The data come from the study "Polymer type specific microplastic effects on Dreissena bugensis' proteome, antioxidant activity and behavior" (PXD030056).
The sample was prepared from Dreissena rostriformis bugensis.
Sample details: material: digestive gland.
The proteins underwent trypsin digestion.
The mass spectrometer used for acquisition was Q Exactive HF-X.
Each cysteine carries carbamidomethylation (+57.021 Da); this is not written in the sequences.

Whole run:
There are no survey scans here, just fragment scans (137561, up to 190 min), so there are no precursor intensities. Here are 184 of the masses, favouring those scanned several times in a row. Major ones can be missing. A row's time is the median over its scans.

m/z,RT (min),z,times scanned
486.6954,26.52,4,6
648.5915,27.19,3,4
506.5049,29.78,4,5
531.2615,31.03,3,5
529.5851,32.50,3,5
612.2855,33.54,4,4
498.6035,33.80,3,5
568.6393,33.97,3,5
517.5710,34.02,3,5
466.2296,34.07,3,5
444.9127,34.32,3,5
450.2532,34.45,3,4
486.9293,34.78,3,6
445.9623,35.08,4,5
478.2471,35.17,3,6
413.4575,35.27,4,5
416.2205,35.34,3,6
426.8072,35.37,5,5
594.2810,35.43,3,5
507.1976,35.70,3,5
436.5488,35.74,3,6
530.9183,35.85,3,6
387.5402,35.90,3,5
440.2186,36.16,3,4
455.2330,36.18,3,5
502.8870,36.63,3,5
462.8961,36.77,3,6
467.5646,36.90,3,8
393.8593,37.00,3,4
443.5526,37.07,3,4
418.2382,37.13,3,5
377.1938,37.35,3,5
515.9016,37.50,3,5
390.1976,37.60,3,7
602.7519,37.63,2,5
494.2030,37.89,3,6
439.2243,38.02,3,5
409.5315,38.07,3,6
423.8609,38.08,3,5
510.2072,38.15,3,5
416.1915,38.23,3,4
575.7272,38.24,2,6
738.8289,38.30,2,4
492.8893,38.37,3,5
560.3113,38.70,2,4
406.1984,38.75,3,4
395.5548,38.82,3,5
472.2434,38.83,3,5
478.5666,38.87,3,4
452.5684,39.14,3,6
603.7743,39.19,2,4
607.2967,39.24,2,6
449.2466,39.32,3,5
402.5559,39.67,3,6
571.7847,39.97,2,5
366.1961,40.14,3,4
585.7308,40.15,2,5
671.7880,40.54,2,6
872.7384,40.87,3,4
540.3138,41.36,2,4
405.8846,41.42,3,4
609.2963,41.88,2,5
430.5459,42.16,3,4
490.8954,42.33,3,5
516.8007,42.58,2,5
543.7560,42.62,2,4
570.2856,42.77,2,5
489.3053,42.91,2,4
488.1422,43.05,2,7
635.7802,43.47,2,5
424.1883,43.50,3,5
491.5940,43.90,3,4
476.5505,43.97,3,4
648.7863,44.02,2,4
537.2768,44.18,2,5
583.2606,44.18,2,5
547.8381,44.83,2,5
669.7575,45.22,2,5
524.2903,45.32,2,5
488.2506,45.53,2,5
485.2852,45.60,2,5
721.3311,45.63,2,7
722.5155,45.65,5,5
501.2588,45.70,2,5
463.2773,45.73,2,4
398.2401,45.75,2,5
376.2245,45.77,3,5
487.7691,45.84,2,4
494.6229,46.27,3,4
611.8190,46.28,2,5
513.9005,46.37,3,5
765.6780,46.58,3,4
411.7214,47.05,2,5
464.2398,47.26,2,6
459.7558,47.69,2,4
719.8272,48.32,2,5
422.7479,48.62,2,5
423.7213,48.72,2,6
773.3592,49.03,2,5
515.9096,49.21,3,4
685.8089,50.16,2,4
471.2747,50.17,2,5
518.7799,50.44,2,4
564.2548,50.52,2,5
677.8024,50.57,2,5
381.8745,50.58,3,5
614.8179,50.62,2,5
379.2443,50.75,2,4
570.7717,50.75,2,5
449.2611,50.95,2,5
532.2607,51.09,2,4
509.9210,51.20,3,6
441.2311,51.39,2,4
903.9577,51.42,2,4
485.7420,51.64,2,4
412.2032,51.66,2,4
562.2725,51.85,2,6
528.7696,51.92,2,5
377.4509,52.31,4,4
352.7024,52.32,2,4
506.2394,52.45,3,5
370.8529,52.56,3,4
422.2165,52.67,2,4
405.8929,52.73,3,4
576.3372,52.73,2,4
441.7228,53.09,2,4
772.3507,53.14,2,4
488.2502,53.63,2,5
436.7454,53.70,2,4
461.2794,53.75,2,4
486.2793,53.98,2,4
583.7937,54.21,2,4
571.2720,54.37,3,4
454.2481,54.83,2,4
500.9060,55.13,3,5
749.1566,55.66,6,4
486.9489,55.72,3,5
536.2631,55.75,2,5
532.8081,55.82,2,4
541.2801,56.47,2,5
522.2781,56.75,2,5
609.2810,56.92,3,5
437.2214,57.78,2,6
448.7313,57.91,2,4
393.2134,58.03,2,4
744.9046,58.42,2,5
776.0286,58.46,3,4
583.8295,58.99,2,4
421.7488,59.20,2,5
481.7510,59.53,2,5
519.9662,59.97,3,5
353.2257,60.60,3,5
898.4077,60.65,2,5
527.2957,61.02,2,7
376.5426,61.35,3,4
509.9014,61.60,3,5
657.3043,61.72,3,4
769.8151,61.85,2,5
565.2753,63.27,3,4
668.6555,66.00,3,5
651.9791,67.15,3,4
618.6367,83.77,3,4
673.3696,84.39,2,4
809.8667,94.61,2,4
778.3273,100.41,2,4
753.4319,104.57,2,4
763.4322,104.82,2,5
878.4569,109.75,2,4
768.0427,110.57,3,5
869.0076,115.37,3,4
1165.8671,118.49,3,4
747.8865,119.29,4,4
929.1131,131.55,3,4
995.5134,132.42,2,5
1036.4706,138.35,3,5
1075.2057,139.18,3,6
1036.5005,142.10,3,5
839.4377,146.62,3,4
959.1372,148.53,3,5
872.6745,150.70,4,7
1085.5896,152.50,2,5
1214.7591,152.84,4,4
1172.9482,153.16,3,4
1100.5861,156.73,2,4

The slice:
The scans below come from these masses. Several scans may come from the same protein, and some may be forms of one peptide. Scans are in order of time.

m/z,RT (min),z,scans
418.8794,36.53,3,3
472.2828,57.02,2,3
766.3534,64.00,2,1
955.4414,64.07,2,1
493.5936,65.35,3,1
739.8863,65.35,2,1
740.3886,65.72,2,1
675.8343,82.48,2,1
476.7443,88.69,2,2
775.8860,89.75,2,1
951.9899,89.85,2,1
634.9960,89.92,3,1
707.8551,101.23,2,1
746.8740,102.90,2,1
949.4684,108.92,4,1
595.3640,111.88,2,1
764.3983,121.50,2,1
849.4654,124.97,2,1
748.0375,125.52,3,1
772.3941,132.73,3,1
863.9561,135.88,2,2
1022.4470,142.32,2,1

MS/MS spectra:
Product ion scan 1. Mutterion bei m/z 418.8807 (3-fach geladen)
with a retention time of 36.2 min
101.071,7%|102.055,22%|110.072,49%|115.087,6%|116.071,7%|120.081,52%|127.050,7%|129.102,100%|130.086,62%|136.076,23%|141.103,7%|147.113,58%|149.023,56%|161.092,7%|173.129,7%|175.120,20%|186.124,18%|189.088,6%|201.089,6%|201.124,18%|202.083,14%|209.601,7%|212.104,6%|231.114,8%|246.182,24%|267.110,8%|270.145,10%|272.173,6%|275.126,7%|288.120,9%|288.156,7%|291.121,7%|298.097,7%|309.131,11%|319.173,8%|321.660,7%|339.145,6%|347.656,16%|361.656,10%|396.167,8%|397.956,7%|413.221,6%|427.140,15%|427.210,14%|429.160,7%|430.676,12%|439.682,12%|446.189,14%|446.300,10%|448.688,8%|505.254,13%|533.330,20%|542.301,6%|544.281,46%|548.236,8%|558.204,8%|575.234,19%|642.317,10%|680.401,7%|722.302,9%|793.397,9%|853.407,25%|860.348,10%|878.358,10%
Ions assigned:
147.113,y1 +K
246.182,y2 +V
446.300,y4 +SL
533.330,y5 +S
680.401,y6 +F
309.131,b3 +GNH
446.189,b4 +H
575.234,b5 +E
288.120,b5++
722.302,b6 +F
361.656,b6++
448.688,b8++ +SS
129.102,y1-H2O
130.086,y1-NH3
291.121,b3-H2O
429.160,b4-NH3
558.204,b5-NH3
396.167,b7-H2O++
878.358,b8-H2O
439.682,b8-H2O++
270.145,internal-SSL-H2O
288.156,internal-SSL
102.055,immonium E
110.072,immonium H
120.081,immonium F
Top hit: GNHHEFSSLVK [near certain, 99%]
Protein: Uncharacterized protein (DPMN_011642, A0A9D4S078, Dreissena polymorpha)
Likely also present: TSNVPNHWSGR/3 at m/z 418.87, with y1 175.120, b2 189.088, y3 319.173, y4 505.254, y5 642.317, y7 853.407

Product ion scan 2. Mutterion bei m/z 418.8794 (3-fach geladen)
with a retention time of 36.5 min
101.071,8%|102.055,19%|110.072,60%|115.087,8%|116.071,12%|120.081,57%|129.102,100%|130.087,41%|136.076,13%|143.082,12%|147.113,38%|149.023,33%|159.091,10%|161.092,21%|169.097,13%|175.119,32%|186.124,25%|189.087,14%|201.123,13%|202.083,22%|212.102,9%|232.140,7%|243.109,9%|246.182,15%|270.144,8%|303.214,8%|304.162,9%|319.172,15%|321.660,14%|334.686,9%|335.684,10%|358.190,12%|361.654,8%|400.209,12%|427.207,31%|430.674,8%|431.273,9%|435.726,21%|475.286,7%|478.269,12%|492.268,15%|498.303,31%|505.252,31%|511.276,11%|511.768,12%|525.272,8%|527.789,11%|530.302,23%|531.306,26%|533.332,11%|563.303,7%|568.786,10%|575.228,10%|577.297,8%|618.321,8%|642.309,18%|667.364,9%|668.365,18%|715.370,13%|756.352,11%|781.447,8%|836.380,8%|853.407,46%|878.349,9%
The same precursor as scan 1 and at about the same time. The peaks in common include that scan's b5, b6++, y1, y2 and y5.
Ions assigned:
147.113,y1 +K
246.182,y2 +V
533.332,y5 +SSL
575.228,b5
361.654,b6++ +F
129.102,y1-H2O
130.087,y1-NH3
878.349,b8-H2O
102.055,immonium E
110.072,immonium H
120.081,immonium F
Top hit: GNHHEFSSLVK [very likely, 90%]
Protein: Uncharacterized protein (DPMN_011642, A0A9D4S078, Dreissena polymorpha)
Likely also present: TSNVPNHWSGR/3 at m/z 418.87, with y1 175.119, b2 189.087, y2 232.140, y3 319.172, y4 505.252, y5 642.309, y6 756.352, y7 853.407

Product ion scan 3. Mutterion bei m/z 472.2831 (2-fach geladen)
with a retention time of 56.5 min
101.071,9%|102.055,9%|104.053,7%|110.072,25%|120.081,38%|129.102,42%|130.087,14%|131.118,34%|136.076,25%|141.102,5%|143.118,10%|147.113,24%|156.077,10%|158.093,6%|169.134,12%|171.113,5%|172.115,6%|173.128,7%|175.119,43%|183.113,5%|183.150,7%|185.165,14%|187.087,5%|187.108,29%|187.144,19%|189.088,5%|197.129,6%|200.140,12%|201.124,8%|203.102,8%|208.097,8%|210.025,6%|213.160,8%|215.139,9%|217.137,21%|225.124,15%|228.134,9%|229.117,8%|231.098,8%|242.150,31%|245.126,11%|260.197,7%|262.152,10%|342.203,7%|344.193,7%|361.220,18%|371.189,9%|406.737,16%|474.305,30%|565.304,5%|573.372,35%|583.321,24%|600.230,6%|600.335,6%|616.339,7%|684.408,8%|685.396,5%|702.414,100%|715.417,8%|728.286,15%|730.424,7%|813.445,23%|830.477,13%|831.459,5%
Ions assigned:
175.119,y1 +R
262.152,y2 +S
361.220,y3 +V
474.305,y4 +I
573.372,y5 +V
702.414,y6 +E
830.477,y7 +Q
242.150,b2 +LQ
371.189,b3 +E
158.093,y1-NH3
245.126,y2-NH3
344.193,y3-NH3
684.408,y6-H2O
813.445,y7-NH3
406.737,y7-H2O++
225.124,b2-NH3
342.203,internal-EVI
101.071,immonium Q
102.055,immonium E
Top hit: LQEVIVSR [near certain, 99%]
Protein: Splicing factor 3B subunit 3 (DPMN_172961, A0A9D4IF30, Dreissena polymorpha)

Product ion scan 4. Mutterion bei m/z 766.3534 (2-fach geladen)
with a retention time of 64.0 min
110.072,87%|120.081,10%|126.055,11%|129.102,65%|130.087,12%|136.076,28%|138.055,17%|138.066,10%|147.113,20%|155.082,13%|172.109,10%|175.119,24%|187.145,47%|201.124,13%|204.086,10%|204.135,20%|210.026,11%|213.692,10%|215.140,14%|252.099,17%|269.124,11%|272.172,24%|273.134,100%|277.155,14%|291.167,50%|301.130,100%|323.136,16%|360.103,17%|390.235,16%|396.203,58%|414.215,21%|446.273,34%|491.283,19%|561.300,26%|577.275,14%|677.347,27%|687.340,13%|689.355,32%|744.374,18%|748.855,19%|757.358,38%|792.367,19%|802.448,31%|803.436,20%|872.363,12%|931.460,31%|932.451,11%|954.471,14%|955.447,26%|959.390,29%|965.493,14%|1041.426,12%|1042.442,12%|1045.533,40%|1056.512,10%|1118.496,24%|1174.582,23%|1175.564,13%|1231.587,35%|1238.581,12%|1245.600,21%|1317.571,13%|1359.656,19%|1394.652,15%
Ions assigned: none made
Top hit: none found

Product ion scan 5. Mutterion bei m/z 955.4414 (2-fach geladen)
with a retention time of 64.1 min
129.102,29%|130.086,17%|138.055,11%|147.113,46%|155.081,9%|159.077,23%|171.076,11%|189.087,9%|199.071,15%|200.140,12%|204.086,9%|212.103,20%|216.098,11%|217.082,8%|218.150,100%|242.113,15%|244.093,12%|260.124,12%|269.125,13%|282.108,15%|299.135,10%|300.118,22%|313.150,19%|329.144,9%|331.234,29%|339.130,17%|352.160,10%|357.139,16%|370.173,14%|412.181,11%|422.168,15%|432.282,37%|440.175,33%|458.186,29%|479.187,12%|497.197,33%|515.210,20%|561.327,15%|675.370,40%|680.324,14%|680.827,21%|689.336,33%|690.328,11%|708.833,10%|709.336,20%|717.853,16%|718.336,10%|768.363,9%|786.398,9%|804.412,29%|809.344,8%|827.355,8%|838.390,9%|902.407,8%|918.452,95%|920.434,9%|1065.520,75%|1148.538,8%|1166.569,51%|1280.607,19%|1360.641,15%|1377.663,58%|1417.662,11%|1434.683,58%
Ions assigned:
147.113,y1 +K
218.150,y2 +A
331.234,y3 +I
432.282,y4 +T
561.327,y5 +E
675.370,y6 +N
804.412,y7 +E
918.452,y8 +N
1065.520,y9 +F
1166.569,y10 +T
1280.607,y11 +N
1377.663,y12 +P
689.336,y12++
1434.683,y13 +G
717.853,y13++
768.363,y14++ +T
217.082,b2 +ES
129.102,y1-H2O
130.086,y1-NH3
200.140,y2-H2O
786.398,y7-H2O
1360.641,y12-NH3
680.324,y12-H2O++
680.827,y12-NH3++
1417.662,y13-NH3
709.336,y13-NH3++
199.071,b2-H2O
300.118,b3-H2O
357.139,b4-H2O
458.186,b5-H2O
515.210,b6-H2O
827.355,b9-H2O
189.087,a2
155.081,internal-GP
159.077,internal-TG
212.103,internal-PN
216.098,internal-NT
242.113,internal-TGT-H2O
244.093,internal-NE
260.124,internal-TGT
269.125,internal-GPN
313.150,internal-PNT
370.173,internal-TGPN
Top hit: ESTGTGPNTFNENETIAK [near certain, 99%]
Protein: Uncharacterized protein (DPMN_011642, A0A9D4S078, Dreissena polymorpha)

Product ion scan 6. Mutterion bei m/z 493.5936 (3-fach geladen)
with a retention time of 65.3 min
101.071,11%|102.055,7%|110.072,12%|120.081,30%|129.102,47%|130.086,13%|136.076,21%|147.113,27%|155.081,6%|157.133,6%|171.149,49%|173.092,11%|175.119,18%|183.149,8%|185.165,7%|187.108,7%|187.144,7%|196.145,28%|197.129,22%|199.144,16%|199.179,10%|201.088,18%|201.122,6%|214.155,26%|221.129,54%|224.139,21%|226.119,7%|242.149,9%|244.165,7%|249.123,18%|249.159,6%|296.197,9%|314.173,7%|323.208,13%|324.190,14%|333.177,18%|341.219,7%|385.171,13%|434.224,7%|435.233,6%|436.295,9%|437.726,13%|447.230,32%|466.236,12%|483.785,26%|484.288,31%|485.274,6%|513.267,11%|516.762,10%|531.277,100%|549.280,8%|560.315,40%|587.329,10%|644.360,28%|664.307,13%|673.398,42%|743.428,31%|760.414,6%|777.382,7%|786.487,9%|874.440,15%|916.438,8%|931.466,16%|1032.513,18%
Ions assigned:
147.113,y1 +K
435.233,y3 +CK
549.280,y4 +N
664.307,y5 +D
874.440,y7 +PL
437.726,y7++
931.466,y8 +G
466.236,y8++
1032.513,y9 +T
516.762,y9++
199.144,b2 +VV
129.102,y1-H2O
130.086,y1-NH3
171.149,a2
120.081,immonium F
Top hit: VVTFTGPLDNCKK [near certain, 99%]
Protein: Uncharacterized protein (DPMN_062233, A0A9D4C997, Dreissena polymorpha)

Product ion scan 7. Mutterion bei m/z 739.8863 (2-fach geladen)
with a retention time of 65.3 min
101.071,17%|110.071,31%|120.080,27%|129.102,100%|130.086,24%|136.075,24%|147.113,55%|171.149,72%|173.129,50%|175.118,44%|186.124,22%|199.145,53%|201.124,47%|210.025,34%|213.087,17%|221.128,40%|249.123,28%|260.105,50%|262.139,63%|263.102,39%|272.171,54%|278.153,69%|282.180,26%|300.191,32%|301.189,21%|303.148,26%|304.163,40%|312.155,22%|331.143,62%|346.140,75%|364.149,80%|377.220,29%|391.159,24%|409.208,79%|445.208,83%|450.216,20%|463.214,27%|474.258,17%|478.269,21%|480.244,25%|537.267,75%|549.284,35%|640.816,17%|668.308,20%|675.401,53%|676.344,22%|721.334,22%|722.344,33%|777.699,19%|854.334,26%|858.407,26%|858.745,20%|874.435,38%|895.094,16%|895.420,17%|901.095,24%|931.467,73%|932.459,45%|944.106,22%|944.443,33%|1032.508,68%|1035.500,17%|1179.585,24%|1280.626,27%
The same neutral mass as scan 6, in a different charge state and at about the same time. Shared peaks include scan 6's b2, y1, y4, y7, y8 and y9.
Ions assigned:
147.113,y1 +K
549.284,y4 +NCK
874.435,y7 +PLD
931.467,y8 +G
1032.508,y9 +T
1179.585,y10 +F
1280.626,y11 +T
640.816,y11++
199.145,b2 +VV
300.191,b3 +T
129.102,y1-H2O
130.086,y1-NH3
282.180,b3-H2O
171.149,a2
120.080,immonium F
Top hit: VVTFTGPLDNCKK [near certain, 99%]
Protein: Uncharacterized protein (DPMN_062233, A0A9D4C997, Dreissena polymorpha)

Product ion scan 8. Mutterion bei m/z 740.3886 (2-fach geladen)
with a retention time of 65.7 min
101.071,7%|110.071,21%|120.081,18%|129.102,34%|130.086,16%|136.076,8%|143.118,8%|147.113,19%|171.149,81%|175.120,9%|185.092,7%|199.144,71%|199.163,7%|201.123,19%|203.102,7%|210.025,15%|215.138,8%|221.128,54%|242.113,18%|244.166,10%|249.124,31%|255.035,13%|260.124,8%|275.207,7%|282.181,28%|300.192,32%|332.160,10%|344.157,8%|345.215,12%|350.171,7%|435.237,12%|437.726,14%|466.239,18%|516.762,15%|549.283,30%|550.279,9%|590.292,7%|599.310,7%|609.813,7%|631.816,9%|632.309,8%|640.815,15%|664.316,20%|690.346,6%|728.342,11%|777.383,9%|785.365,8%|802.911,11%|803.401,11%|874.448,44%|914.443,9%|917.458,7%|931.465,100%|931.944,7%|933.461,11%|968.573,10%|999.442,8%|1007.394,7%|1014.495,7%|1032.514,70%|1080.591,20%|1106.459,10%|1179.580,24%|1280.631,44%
Ions assigned:
147.113,y1 +K
275.207,y2 +K
435.237,y3 +C
549.283,y4 +N
664.316,y5 +D
777.383,y6 +L
874.448,y7 +P
437.726,y7++
931.465,y8 +G
466.239,y8++
1032.514,y9 +T
516.762,y9++
1179.580,y10 +F
590.292,y10++
1280.631,y11 +T
640.815,y11++
690.346,y12++ +V
199.144,b2 +VV
300.192,b3 +T
129.102,y1-H2O
130.086,y1-NH3
914.443,y8-NH3
1014.495,y9-H2O
631.816,y11-H2O++
632.309,y11-NH3++
282.181,b3-H2O
171.149,a2
201.123,internal-VT
221.128,internal-TF-CO
249.124,internal-TF
332.160,internal-TFT-H2O
350.171,internal-TFT
728.342,internal-PLDNCK
120.081,immonium F
Top hit: VVTFTGPLDNCKK at M+1 [near certain, 99%]
Protein: Uncharacterized protein (DPMN_062233, A0A9D4C997, Dreissena polymorpha)

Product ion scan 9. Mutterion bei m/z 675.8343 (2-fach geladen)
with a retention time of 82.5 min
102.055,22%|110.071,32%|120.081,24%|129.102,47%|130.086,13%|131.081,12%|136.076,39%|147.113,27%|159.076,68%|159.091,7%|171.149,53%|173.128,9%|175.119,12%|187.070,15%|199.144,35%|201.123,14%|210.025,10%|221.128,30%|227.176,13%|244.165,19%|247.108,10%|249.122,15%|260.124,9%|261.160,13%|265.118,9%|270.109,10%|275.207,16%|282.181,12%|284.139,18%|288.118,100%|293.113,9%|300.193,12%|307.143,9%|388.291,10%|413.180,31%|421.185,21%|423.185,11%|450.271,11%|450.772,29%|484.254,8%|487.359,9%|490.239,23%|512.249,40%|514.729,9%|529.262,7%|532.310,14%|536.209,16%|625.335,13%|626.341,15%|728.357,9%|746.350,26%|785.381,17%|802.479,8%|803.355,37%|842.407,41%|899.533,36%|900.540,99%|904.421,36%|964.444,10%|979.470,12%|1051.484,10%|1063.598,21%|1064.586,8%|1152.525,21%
Compared with scan 7, the neutral mass is about 128.10 Da lighter. The peaks in common include that scan's b2, b3 and y1. Shifted by that mass: scan 7's y4 to 421.185 (y3 here), y9 to 904.421 (y8 here), y10 to 1051.484 (y9 here), y11 to 1152.525 (y10 here).
Ions assigned:
147.113,y1 +K
307.143,y2 +C
421.185,y3 +N
536.209,y4 +D
746.350,y6 +PL
904.421,y8 +TG
1051.484,y9 +F
1152.525,y10 +T
199.144,b2 +VV
300.193,b3 +T
129.102,y1-H2O
130.086,y1-NH3
282.181,b3-H2O
171.149,a2
120.081,immonium F
Top hit: VVTFTGPLDNCK [very likely, 90%]
Protein: Uncharacterized protein (DPMN_062233, A0A9D4C997, Dreissena polymorpha)
Likely also present: TGEYPWEVIKK/2 at m/z 675.36, with b2 159.076, y2 275.207, b3 288.118, y3 388.291, y4 487.359, y6 802.479, y7 899.533

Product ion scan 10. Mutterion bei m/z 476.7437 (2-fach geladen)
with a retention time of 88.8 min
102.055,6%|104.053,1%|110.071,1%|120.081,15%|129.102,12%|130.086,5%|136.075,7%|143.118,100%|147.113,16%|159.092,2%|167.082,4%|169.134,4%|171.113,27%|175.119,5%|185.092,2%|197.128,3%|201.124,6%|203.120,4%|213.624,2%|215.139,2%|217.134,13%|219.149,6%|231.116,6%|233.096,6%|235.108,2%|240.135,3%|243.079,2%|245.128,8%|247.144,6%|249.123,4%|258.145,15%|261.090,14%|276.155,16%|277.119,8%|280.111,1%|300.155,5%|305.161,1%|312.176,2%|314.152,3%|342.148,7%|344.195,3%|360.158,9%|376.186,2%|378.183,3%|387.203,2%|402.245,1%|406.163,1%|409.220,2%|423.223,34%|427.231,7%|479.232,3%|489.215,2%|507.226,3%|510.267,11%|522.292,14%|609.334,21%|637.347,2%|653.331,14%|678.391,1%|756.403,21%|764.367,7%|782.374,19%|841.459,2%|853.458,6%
Ions assigned:
147.113,y1 +K
276.155,y2 +E
423.223,y3 +F
522.292,y4 +V
653.331,y5 +M
782.374,y6 +E
171.113,b2 +GL
300.155,b3 +E
129.102,y1-H2O
130.086,y1-NH3
258.145,y2-H2O
764.367,y6-H2O
143.118,a2
203.120,internal-MV-CO
219.149,internal-VF-CO
231.116,internal-MV
233.096,internal-EM-CO
243.079,internal-EM-H2O
247.144,internal-VF
249.123,internal-FE-CO
261.090,internal-EM
277.119,internal-FE
342.148,internal-EMV-H2O
360.158,internal-EMV
376.186,internal-VFE
378.183,internal-MVF
507.226,internal-EMVF
102.055,immonium E
104.053,immonium M
120.081,immonium F
Top hit: GLEMVFEK [near certain, 99%]
Protein: Uncharacterized protein (DPMN_062233, A0A9D4C997, Dreissena polymorpha)

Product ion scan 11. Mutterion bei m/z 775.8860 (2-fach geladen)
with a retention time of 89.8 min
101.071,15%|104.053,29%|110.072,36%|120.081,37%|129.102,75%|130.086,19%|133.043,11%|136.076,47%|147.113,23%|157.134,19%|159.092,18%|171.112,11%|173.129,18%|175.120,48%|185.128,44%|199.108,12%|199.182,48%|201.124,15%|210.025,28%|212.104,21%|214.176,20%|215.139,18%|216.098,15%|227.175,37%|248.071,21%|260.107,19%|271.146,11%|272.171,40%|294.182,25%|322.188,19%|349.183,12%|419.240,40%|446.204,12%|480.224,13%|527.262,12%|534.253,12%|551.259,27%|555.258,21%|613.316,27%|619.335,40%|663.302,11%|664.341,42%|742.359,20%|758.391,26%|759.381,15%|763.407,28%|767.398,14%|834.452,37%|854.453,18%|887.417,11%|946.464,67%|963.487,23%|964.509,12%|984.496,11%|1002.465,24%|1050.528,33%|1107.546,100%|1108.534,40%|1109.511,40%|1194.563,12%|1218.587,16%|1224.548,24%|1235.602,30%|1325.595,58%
Ions assigned:
175.120,y1 +R
349.183,y3 +SS
480.224,y4 +M
551.259,y5 +A
664.341,y6 +L
763.407,y7 +V
834.452,y8 +A
963.487,y9 +E
1050.528,y10 +S
1107.546,y11 +G
1235.602,y12 +Q
185.128,b2 +IA
887.417,b9
946.464,y9-NH3
1218.587,y12-NH3
157.134,a2
101.071,immonium Q
104.053,immonium M
Top hit: IAMQGSEAVLAMSSR [near certain, 99%]
Protein: Splicing factor 3B subunit 3 (DPMN_172961, A0A9D4IF30, Dreissena polymorpha)

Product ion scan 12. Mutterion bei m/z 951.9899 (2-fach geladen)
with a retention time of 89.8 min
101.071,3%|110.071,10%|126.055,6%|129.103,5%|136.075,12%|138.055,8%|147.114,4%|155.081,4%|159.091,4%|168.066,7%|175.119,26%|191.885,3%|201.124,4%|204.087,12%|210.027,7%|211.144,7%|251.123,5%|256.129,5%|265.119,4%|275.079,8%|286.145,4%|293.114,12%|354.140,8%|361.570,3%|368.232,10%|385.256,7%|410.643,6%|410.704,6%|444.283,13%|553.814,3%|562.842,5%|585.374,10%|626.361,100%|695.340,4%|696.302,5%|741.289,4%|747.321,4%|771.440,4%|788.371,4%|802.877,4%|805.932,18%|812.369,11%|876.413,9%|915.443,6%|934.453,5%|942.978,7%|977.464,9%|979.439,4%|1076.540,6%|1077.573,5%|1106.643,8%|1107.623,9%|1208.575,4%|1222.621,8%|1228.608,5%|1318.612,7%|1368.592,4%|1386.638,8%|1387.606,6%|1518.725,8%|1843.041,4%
Ions assigned:
175.119,y1 +R
385.256,y3 +PI
585.374,y5 +SI
771.440,y7 +GE
626.361,y12++
805.932,y15++ +IMD
293.114,b2 +YE
1318.612,b12
1518.725,b14 +SI
368.232,y3-NH3
1106.643,y10-NH3
553.814,y10-NH3++
265.119,a2
942.978,prec-H2O++
201.124,internal-SI
211.144,internal-IP
136.075,immonium Y
Top hit: YEIMDGAPVRGESIPIR [very likely, 90%]
Protein: Uncharacterized protein (DPMN_011642, A0A9D4S078, Dreissena polymorpha)

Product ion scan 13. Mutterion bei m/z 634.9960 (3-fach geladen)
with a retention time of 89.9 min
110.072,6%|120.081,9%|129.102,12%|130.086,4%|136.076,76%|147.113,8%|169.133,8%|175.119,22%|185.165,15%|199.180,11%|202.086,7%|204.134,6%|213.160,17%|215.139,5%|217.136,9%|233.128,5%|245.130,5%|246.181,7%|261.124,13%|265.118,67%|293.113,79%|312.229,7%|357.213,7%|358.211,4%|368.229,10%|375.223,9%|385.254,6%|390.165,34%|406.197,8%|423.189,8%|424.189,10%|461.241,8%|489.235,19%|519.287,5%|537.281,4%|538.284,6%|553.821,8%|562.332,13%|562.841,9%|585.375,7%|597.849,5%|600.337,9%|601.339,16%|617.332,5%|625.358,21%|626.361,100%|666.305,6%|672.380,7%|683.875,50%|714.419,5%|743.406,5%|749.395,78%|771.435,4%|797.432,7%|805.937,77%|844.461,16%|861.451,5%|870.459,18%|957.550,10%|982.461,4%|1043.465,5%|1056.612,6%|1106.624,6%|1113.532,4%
The same neutral mass as scan 12, at another charge and at about the same time. The peaks in common include that scan's b2, y1, y3, y5, y7, y12++ and y15++.
Ions assigned:
175.119,y1 +R
385.254,y3 +PI
585.375,y5 +SI
714.419,y6 +E
771.435,y7 +G
562.332,y10++ +PVR
597.849,y11++ +A
626.361,y12++ +G
683.875,y13++ +D
749.395,y14++ +M
805.937,y15++ +I
870.459,y16++ +E
293.113,b2 +YE
406.197,b3 +I
368.229,y3-NH3
1106.624,y10-NH3
553.821,y10-NH3++
861.451,y16-H2O++
265.118,a2
217.136,internal-IM-CO
245.130,internal-IM
136.076,immonium Y
Top hit: YEIMDGAPVRGESIPIR [near certain, 99%]
Protein: Uncharacterized protein (DPMN_011642, A0A9D4S078, Dreissena polymorpha)
Likely also present: IVVLTAAAQGIGR/2 at m/z 634.89, with b2 213.160, b3 312.229, y6 601.339, y7 672.380, y9 844.461, y10 957.550, y11 1056.612

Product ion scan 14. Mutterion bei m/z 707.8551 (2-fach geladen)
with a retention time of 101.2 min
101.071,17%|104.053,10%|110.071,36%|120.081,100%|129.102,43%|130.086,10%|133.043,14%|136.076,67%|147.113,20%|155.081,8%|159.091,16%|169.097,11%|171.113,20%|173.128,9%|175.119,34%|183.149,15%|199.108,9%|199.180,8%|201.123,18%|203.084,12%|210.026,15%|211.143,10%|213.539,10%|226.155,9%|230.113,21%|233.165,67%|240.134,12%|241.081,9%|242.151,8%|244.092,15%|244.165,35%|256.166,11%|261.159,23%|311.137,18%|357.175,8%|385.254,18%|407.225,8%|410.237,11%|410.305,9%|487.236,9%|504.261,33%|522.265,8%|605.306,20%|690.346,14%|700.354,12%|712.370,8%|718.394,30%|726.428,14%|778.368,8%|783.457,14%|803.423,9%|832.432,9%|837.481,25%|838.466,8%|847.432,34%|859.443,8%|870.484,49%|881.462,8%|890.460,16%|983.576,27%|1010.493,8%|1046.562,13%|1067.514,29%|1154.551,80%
Ions assigned:
175.119,y1 +R
504.261,y4 +PTM
605.306,y5 +T
718.394,y6 +L
847.432,y7 +E
1010.493,y8 +Y
1067.514,y9 +G
1154.551,y10 +S
261.159,b2 +FL
487.236,y4-NH3
233.165,a2
171.113,internal-TP-CO
173.128,internal-LS-CO
199.108,internal-TP
201.123,internal-LS
104.053,immonium M
120.081,immonium F
136.076,immonium Y
Top hit: FLSGYELTPTMR [near certain, 99%]
Protein: Uncharacterized protein (DPMN_011642, A0A9D4S078, Dreissena polymorpha)

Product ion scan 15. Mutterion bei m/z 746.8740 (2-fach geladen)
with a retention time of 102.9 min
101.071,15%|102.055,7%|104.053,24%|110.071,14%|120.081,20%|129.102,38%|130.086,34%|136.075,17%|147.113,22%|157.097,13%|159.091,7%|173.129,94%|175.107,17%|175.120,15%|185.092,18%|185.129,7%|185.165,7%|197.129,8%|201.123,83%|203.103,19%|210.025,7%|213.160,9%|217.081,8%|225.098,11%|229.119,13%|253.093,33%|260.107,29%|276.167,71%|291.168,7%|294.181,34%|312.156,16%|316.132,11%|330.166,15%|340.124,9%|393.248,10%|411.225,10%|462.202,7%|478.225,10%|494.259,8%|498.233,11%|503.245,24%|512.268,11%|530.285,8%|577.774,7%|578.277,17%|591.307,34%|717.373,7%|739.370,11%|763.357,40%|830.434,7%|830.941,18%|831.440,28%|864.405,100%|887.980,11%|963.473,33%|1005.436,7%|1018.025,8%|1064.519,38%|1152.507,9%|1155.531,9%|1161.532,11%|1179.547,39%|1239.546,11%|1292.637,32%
Ions assigned:
175.120,y1 +R
276.167,y2 +T
478.225,y4 +SD
591.307,y5 +L
763.357,y7 +GD
864.405,y8 +T
963.473,y9 +V
1064.519,y10 +T
1179.547,y11 +D
1292.637,y12 +L
201.123,b2 +TV
530.285,b5 +LDT
1161.532,y11-H2O
411.225,b4-H2O
512.268,b5-H2O
173.129,a2
185.165,internal-VL-CO
213.160,internal-VL
217.081,internal-DT
229.119,internal-LD
312.156,internal-LDT-H2O
330.166,internal-LDT
Top hit: TVLDTVTGDLSDTR [near certain, 99%]
Protein: Splicing factor 3B subunit 3 (DPMN_172961, A0A9D4IF30, Dreissena polymorpha)

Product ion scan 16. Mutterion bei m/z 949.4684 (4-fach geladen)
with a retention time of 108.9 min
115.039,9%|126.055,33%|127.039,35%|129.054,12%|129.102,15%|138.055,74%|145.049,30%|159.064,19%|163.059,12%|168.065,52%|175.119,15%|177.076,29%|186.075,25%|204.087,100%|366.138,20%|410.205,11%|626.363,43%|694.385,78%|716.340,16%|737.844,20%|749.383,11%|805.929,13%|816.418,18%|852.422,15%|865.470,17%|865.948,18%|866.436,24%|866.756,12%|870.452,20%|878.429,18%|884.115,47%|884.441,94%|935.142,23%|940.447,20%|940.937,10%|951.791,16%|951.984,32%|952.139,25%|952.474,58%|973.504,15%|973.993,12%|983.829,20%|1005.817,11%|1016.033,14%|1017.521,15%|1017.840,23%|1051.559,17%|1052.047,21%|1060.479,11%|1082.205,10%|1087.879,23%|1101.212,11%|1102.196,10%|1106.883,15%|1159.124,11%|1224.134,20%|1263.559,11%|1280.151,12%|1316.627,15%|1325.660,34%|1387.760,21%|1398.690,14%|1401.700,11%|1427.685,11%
Ions assigned:
175.119,y1 +R
626.363,y12++
749.383,y14++ +MD
805.929,y15++ +I
870.452,y16++ +E
951.984,y17++ +Y
1016.033,y18++ +K
1051.559,y19++ +A
1280.151,y23++
1401.700,y25++ +NE
983.829,y26+++ +F
1017.521,y27+++ +T
1087.879,y29+++ +PN
1106.883,y30+++ +G
1263.559,b23-NH3++
Top hit: ESTGTGPNTFNENETIAKYEIMDGAPVRGESIPIR at M+1 [very likely, 85%]
Protein: Uncharacterized protein (DPMN_011642, A0A9D4S078, Dreissena polymorpha)

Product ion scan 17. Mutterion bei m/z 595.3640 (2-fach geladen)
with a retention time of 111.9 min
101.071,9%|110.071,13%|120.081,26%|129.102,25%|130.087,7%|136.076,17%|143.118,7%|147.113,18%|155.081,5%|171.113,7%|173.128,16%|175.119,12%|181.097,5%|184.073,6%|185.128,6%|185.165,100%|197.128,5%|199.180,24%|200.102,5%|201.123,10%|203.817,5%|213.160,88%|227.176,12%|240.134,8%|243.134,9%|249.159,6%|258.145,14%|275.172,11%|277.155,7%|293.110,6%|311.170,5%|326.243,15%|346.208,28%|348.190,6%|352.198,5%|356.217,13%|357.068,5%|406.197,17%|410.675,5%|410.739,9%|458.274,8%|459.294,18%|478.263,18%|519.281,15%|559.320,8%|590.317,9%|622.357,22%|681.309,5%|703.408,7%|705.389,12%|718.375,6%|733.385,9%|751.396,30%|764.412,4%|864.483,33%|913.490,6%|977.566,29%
Ions assigned:
147.113,y1 +K
275.172,y2 +Q
346.208,y3 +A
459.294,y4 +I
622.357,y5 +Y
751.396,y6 +E
864.483,y7 +L
977.566,y8 +I
213.160,b2 +IV
326.243,b3 +I
129.102,y1-H2O
130.087,y1-NH3
258.145,y2-NH3
733.385,y6-H2O
185.165,a2
185.128,internal-IA
199.180,internal-IL-CO
200.102,internal-AQ
227.176,internal-IL
243.134,internal-LE
249.159,internal-YI-CO
277.155,internal-YI
348.190,internal-YIA
356.217,internal-ILE
406.197,internal-LEY
519.281,internal-ILEY
101.071,immonium Q
136.076,immonium Y
Top hit: IVILEYIAQK [near certain, 99%]
Protein: Splicing factor 3B subunit 3 (DPMN_172961, A0A9D4IF30, Dreissena polymorpha)

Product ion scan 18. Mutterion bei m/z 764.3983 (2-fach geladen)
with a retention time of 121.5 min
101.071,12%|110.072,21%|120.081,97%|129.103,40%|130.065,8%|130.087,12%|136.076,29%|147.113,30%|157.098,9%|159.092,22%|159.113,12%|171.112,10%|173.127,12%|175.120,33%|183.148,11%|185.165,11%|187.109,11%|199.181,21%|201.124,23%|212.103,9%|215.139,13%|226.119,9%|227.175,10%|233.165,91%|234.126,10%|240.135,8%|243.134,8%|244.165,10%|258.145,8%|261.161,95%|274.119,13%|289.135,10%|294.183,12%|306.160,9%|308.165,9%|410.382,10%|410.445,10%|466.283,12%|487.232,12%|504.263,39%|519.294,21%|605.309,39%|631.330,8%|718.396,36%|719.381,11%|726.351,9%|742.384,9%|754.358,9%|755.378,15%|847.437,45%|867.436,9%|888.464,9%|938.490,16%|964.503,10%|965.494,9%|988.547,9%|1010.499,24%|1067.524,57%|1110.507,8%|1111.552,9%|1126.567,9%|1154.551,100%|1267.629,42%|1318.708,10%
Compared with scan 14, this peptide measures about 113.09 Da heavier. Shared peaks include that scan's y1, y4, y5, y6, y7, y8, y9 and y10.
Ions assigned:
175.120,y1 +R
306.160,y2 +M
504.263,y4 +PT
605.309,y5 +T
718.396,y6 +L
847.437,y7 +E
1010.499,y8 +Y
1067.524,y9 +G
1154.551,y10 +S
1267.629,y11 +L
261.161,b2 +LF
289.135,y2-NH3
487.232,y4-NH3
233.165,a2
173.127,internal-LS-CO
201.124,internal-LS
215.139,internal-LT
240.135,internal-LSG-H2O
243.134,internal-EL
258.145,internal-LSG
120.081,immonium F
136.076,immonium Y
Top hit: LFLSGYELTPTMR [near certain, 99%]
Protein: Uncharacterized protein (DPMN_011642, A0A9D4S078, Dreissena polymorpha)

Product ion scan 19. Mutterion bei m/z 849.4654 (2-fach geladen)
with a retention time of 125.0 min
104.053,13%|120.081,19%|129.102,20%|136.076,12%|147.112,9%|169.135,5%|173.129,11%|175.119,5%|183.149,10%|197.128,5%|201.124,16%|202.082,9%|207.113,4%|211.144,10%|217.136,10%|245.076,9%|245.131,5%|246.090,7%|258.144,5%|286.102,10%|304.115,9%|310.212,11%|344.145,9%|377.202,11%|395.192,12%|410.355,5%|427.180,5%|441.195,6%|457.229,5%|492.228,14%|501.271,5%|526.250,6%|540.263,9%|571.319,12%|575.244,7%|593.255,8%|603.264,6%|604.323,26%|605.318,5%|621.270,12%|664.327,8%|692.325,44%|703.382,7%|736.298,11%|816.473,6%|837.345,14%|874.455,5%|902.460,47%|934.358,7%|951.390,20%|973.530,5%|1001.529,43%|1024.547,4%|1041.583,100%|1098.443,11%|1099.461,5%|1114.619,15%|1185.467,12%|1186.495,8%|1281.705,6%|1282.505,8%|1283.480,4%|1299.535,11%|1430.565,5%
Ions assigned:
175.119,y1 +R
604.323,y5
703.382,y6 +V
816.473,y7 +I
1041.583,y10 +PGA
201.124,b2 +TV
526.250,b5-H2O
173.129,a2
310.212,internal-IVP
344.145,internal-VDE
457.229,internal-VDEL
120.081,immonium F
Top hit: TVVDELPGAIVPFQGR [very likely, 90%]
Protein: Splicing factor 3B subunit 3 (DPMN_172961, A0A9D4IF30, Dreissena polymorpha)
Likely also present: KYDADVPLVLMNSFNTDEDTEK/3 at m/z 848.73, with y1 147.112, y3 377.202, y4 492.228, b5 593.255, y5 621.270, b6 692.325, y6 736.298, y7 837.345, b8 902.460, y8 951.390, b9 1001.529, b10 1114.619, y11 1299.535, y12 1430.565

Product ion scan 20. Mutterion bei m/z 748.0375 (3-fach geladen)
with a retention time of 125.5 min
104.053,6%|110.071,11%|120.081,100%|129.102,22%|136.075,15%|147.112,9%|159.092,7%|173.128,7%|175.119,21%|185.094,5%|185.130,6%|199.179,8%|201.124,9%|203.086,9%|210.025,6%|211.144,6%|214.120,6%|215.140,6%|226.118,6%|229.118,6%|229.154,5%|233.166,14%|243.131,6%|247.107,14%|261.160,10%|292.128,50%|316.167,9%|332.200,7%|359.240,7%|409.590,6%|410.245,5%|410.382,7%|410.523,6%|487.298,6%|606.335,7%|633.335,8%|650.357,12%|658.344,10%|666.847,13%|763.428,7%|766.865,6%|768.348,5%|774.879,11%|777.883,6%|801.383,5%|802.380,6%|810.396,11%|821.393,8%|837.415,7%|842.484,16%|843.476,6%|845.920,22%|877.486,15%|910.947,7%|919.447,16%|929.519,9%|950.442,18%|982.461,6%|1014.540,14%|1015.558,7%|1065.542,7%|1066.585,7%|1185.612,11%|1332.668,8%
Ions assigned:
175.119,y1 +R
359.240,y3 +IA
487.298,y4 +Q
650.357,y5 +Y
877.486,y7 +NL
1014.540,y8 +H
1185.612,y10 +GN
1332.668,y11 +F
666.847,y11++
774.879,y13++ +SE
810.396,y14++ +A
845.920,y15++ +A
919.447,y16++ +F
292.128,b3 +SGF
633.335,y5-NH3
801.383,y14-H2O++
837.415,y15-NH3++
910.947,y16-NH3++
233.166,internal-FL-CO
261.160,internal-FL
110.071,immonium H
120.081,immonium F
136.075,immonium Y
Top hit: SGFLFAASEFGNHNLYQIAR [near certain, 99%]
Protein: Splicing factor 3B subunit 3 (DPMN_172961, A0A9D4IF30, Dreissena polymorpha)

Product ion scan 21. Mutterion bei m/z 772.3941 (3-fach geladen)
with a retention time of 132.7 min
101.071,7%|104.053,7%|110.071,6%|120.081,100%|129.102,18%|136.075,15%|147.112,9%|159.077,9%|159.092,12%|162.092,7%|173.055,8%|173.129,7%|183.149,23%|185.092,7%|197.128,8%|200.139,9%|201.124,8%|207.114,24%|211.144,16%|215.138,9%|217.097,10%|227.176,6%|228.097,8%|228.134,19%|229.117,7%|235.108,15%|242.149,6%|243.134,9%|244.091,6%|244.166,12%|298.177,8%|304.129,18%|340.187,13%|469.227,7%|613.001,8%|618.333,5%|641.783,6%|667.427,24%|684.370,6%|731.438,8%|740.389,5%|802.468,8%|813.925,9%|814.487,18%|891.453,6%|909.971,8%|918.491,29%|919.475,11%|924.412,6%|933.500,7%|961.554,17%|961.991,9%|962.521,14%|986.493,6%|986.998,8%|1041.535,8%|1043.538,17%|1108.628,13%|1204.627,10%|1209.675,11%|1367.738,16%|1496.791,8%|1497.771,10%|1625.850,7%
Ions assigned:
147.112,y1 +K
667.427,y6
814.487,y7 +F
961.554,y8 +F
1108.628,y9 +F
1209.675,y10 +T
1367.738,y12 +GT
684.370,y12++
1496.791,y13 +E
1625.850,y14 +E
918.491,y16++ +PL
961.991,y17++ +S
235.108,b2 +FS
129.102,y1-H2O
740.389,y13-NH3++
909.971,y16-NH3++
217.097,b2-H2O
304.129,b3-H2O
207.114,a2
159.077,internal-SA
183.149,internal-PL-CO
185.092,internal-SP
211.144,internal-PL
215.138,internal-LE-CO
243.134,internal-LE
298.177,internal-SPL
340.187,internal-PLE
469.227,internal-PLEE
120.081,immonium F
Top hit: FSSASPLEEGTTFFFGPRPLK [near certain, 99%]
Protein: Splicing factor 3B subunit 3 (DPMN_172961, A0A9D4IF30, Dreissena polymorpha)

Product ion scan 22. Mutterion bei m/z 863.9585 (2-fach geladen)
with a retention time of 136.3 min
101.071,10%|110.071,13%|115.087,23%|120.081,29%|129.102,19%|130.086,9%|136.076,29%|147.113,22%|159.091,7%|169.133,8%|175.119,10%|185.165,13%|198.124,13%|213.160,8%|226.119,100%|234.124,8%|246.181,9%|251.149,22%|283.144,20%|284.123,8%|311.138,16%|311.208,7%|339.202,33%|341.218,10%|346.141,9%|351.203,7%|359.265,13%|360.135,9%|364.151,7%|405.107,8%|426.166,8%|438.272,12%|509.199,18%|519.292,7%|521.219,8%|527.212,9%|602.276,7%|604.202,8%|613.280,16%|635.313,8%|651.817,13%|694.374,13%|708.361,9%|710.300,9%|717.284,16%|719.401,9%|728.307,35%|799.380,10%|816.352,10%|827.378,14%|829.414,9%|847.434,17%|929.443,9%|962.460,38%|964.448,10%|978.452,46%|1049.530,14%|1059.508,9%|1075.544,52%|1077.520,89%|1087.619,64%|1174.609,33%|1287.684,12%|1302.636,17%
Ions assigned:
147.113,y1 +K
359.265,y3 +VL
519.292,y4 +C
719.401,y6 +SL
1087.619,y10
311.138,b2 +YF
426.166,b3 +D
527.212,b4 +T
129.102,y1-H2O
130.086,y1-NH3
509.199,b4-H2O
1077.520,b10-H2O
283.144,a2
346.141,internal-FDT-H2O
364.151,internal-FDT
120.081,immonium F
136.076,immonium Y
Top hit: YFDTIPVATSLCVLK [very likely, 95%]
Protein: Splicing factor 3B subunit 3 (DPMN_172961, A0A9D4IF30, Dreissena polymorpha)
Likely also present: LHPGETLDDVPQIVIDECAQLVK/3 at m/z 863.78, with y2 246.181, b2 251.149, b6 635.313, y7 847.434, y8 962.460, b9 978.452, y9 1075.544, y10 1174.609, b12 1302.636

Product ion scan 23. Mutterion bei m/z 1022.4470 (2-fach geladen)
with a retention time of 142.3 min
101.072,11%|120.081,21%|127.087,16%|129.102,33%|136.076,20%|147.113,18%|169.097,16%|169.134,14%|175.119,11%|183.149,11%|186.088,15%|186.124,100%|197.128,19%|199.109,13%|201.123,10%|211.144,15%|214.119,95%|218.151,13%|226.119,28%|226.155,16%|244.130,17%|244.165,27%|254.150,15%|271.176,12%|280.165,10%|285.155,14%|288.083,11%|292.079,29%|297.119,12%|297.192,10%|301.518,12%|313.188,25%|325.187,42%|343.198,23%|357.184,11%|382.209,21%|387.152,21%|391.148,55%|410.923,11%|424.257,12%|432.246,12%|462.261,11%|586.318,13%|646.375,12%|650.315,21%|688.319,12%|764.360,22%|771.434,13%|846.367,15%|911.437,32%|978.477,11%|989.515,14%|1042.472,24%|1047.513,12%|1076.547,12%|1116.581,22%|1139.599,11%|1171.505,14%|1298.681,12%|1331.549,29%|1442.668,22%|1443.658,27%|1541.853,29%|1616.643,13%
Ions assigned:
147.113,y1 +K
218.151,y2 +A
432.246,y4 +DV
650.315,y6 +SM
764.360,y7 +N
911.437,y8 +F
1042.472,y9 +M
1171.505,y10 +E
1331.549,y11 +C
214.119,b2 +NV
313.188,b3 +V
129.102,y1-H2O
201.123,y2-NH3
186.124,a2
288.083,internal-DGD
387.152,internal-VDGD
120.081,immonium F
Top hit: NVVDGDLCEMFNSMDVAK [near certain, 99%]
Protein: Splicing factor 3B subunit 3 (DPMN_172961, A0A9D4IF30, Dreissena polymorpha)

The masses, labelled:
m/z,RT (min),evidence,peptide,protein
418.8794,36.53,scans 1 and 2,GNHHEFSSLVK,Uncharacterized protein (A0A9D4S078)
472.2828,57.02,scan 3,LQEVIVSR,Splicing factor 3B subunit 3 (A0A9D4IF30)
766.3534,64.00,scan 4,unassigned,-
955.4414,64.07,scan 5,ESTGTGPNTFNENETIAK,Uncharacterized protein (A0A9D4S078)
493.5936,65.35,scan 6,VVTFTGPLDNCKK,Uncharacterized protein (A0A9D4C997)
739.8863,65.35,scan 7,VVTFTGPLDNCKK,Uncharacterized protein (A0A9D4C997)
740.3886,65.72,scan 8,VVTFTGPLDNCKK at M+1,Uncharacterized protein (A0A9D4C997)
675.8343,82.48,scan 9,VVTFTGPLDNCK,Uncharacterized protein (A0A9D4C997)
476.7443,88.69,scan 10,GLEMVFEK,Uncharacterized protein (A0A9D4C997)
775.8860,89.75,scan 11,IAMQGSEAVLAMSSR,Splicing factor 3B subunit 3 (A0A9D4IF30)
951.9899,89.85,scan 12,YEIMDGAPVRGESIPIR,Uncharacterized protein (A0A9D4S078)
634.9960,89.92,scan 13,YEIMDGAPVRGESIPIR,Uncharacterized protein (A0A9D4S078)
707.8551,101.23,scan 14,FLSGYELTPTMR,Uncharacterized protein (A0A9D4S078)
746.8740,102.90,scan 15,TVLDTVTGDLSDTR,Splicing factor 3B subunit 3 (A0A9D4IF30)
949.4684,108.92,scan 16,ESTGTGPNTFNENETIAKYEIMDGAPVRGESIPIR at M+1,Uncharacterized protein (A0A9D4S078)
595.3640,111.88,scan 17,IVILEYIAQK,Splicing factor 3B subunit 3 (A0A9D4IF30)
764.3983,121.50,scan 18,LFLSGYELTPTMR,Uncharacterized protein (A0A9D4S078)
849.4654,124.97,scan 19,TVVDELPGAIVPFQGR,Splicing factor 3B subunit 3 (A0A9D4IF30)
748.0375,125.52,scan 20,SGFLFAASEFGNHNLYQIAR,Splicing factor 3B subunit 3 (A0A9D4IF30)
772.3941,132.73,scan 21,FSSASPLEEGTTFFFGPRPLK,Splicing factor 3B subunit 3 (A0A9D4IF30)
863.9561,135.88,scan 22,YFDTIPVATSLCVLK,Splicing factor 3B subunit 3 (A0A9D4IF30)
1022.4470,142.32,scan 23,NVVDGDLCEMFNSMDVAK,Splicing factor 3B subunit 3 (A0A9D4IF30)

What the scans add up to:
- Scans 1, 2, 5, 12, 13, 14, 16 and 18: 6 peptides of Uncharacterized protein (DPMN_011642, A0A9D4S078, Dreissena polymorpha). These scans cover residues 81-91 and 213-260 of its 345 residues.
- Scans 3, 11, 15, 17, 19, 20, 21, 22 and 23: 9 peptides of Splicing factor 3B subunit 3 (DPMN_172961, A0A9D4IF30, Dreissena polymorpha). These scans cover residues 27-34, 87-96, 329-363, 373-393, 677-690, 704-718, 942-957 and 1171-1188 of its 1216 residues.
- Scans 6, 7, 8, 9 and 10: 3 peptides of Uncharacterized protein (DPMN_062233, A0A9D4C997, Dreissena polymorpha). These scans cover residues 18-38 of its 60 residues.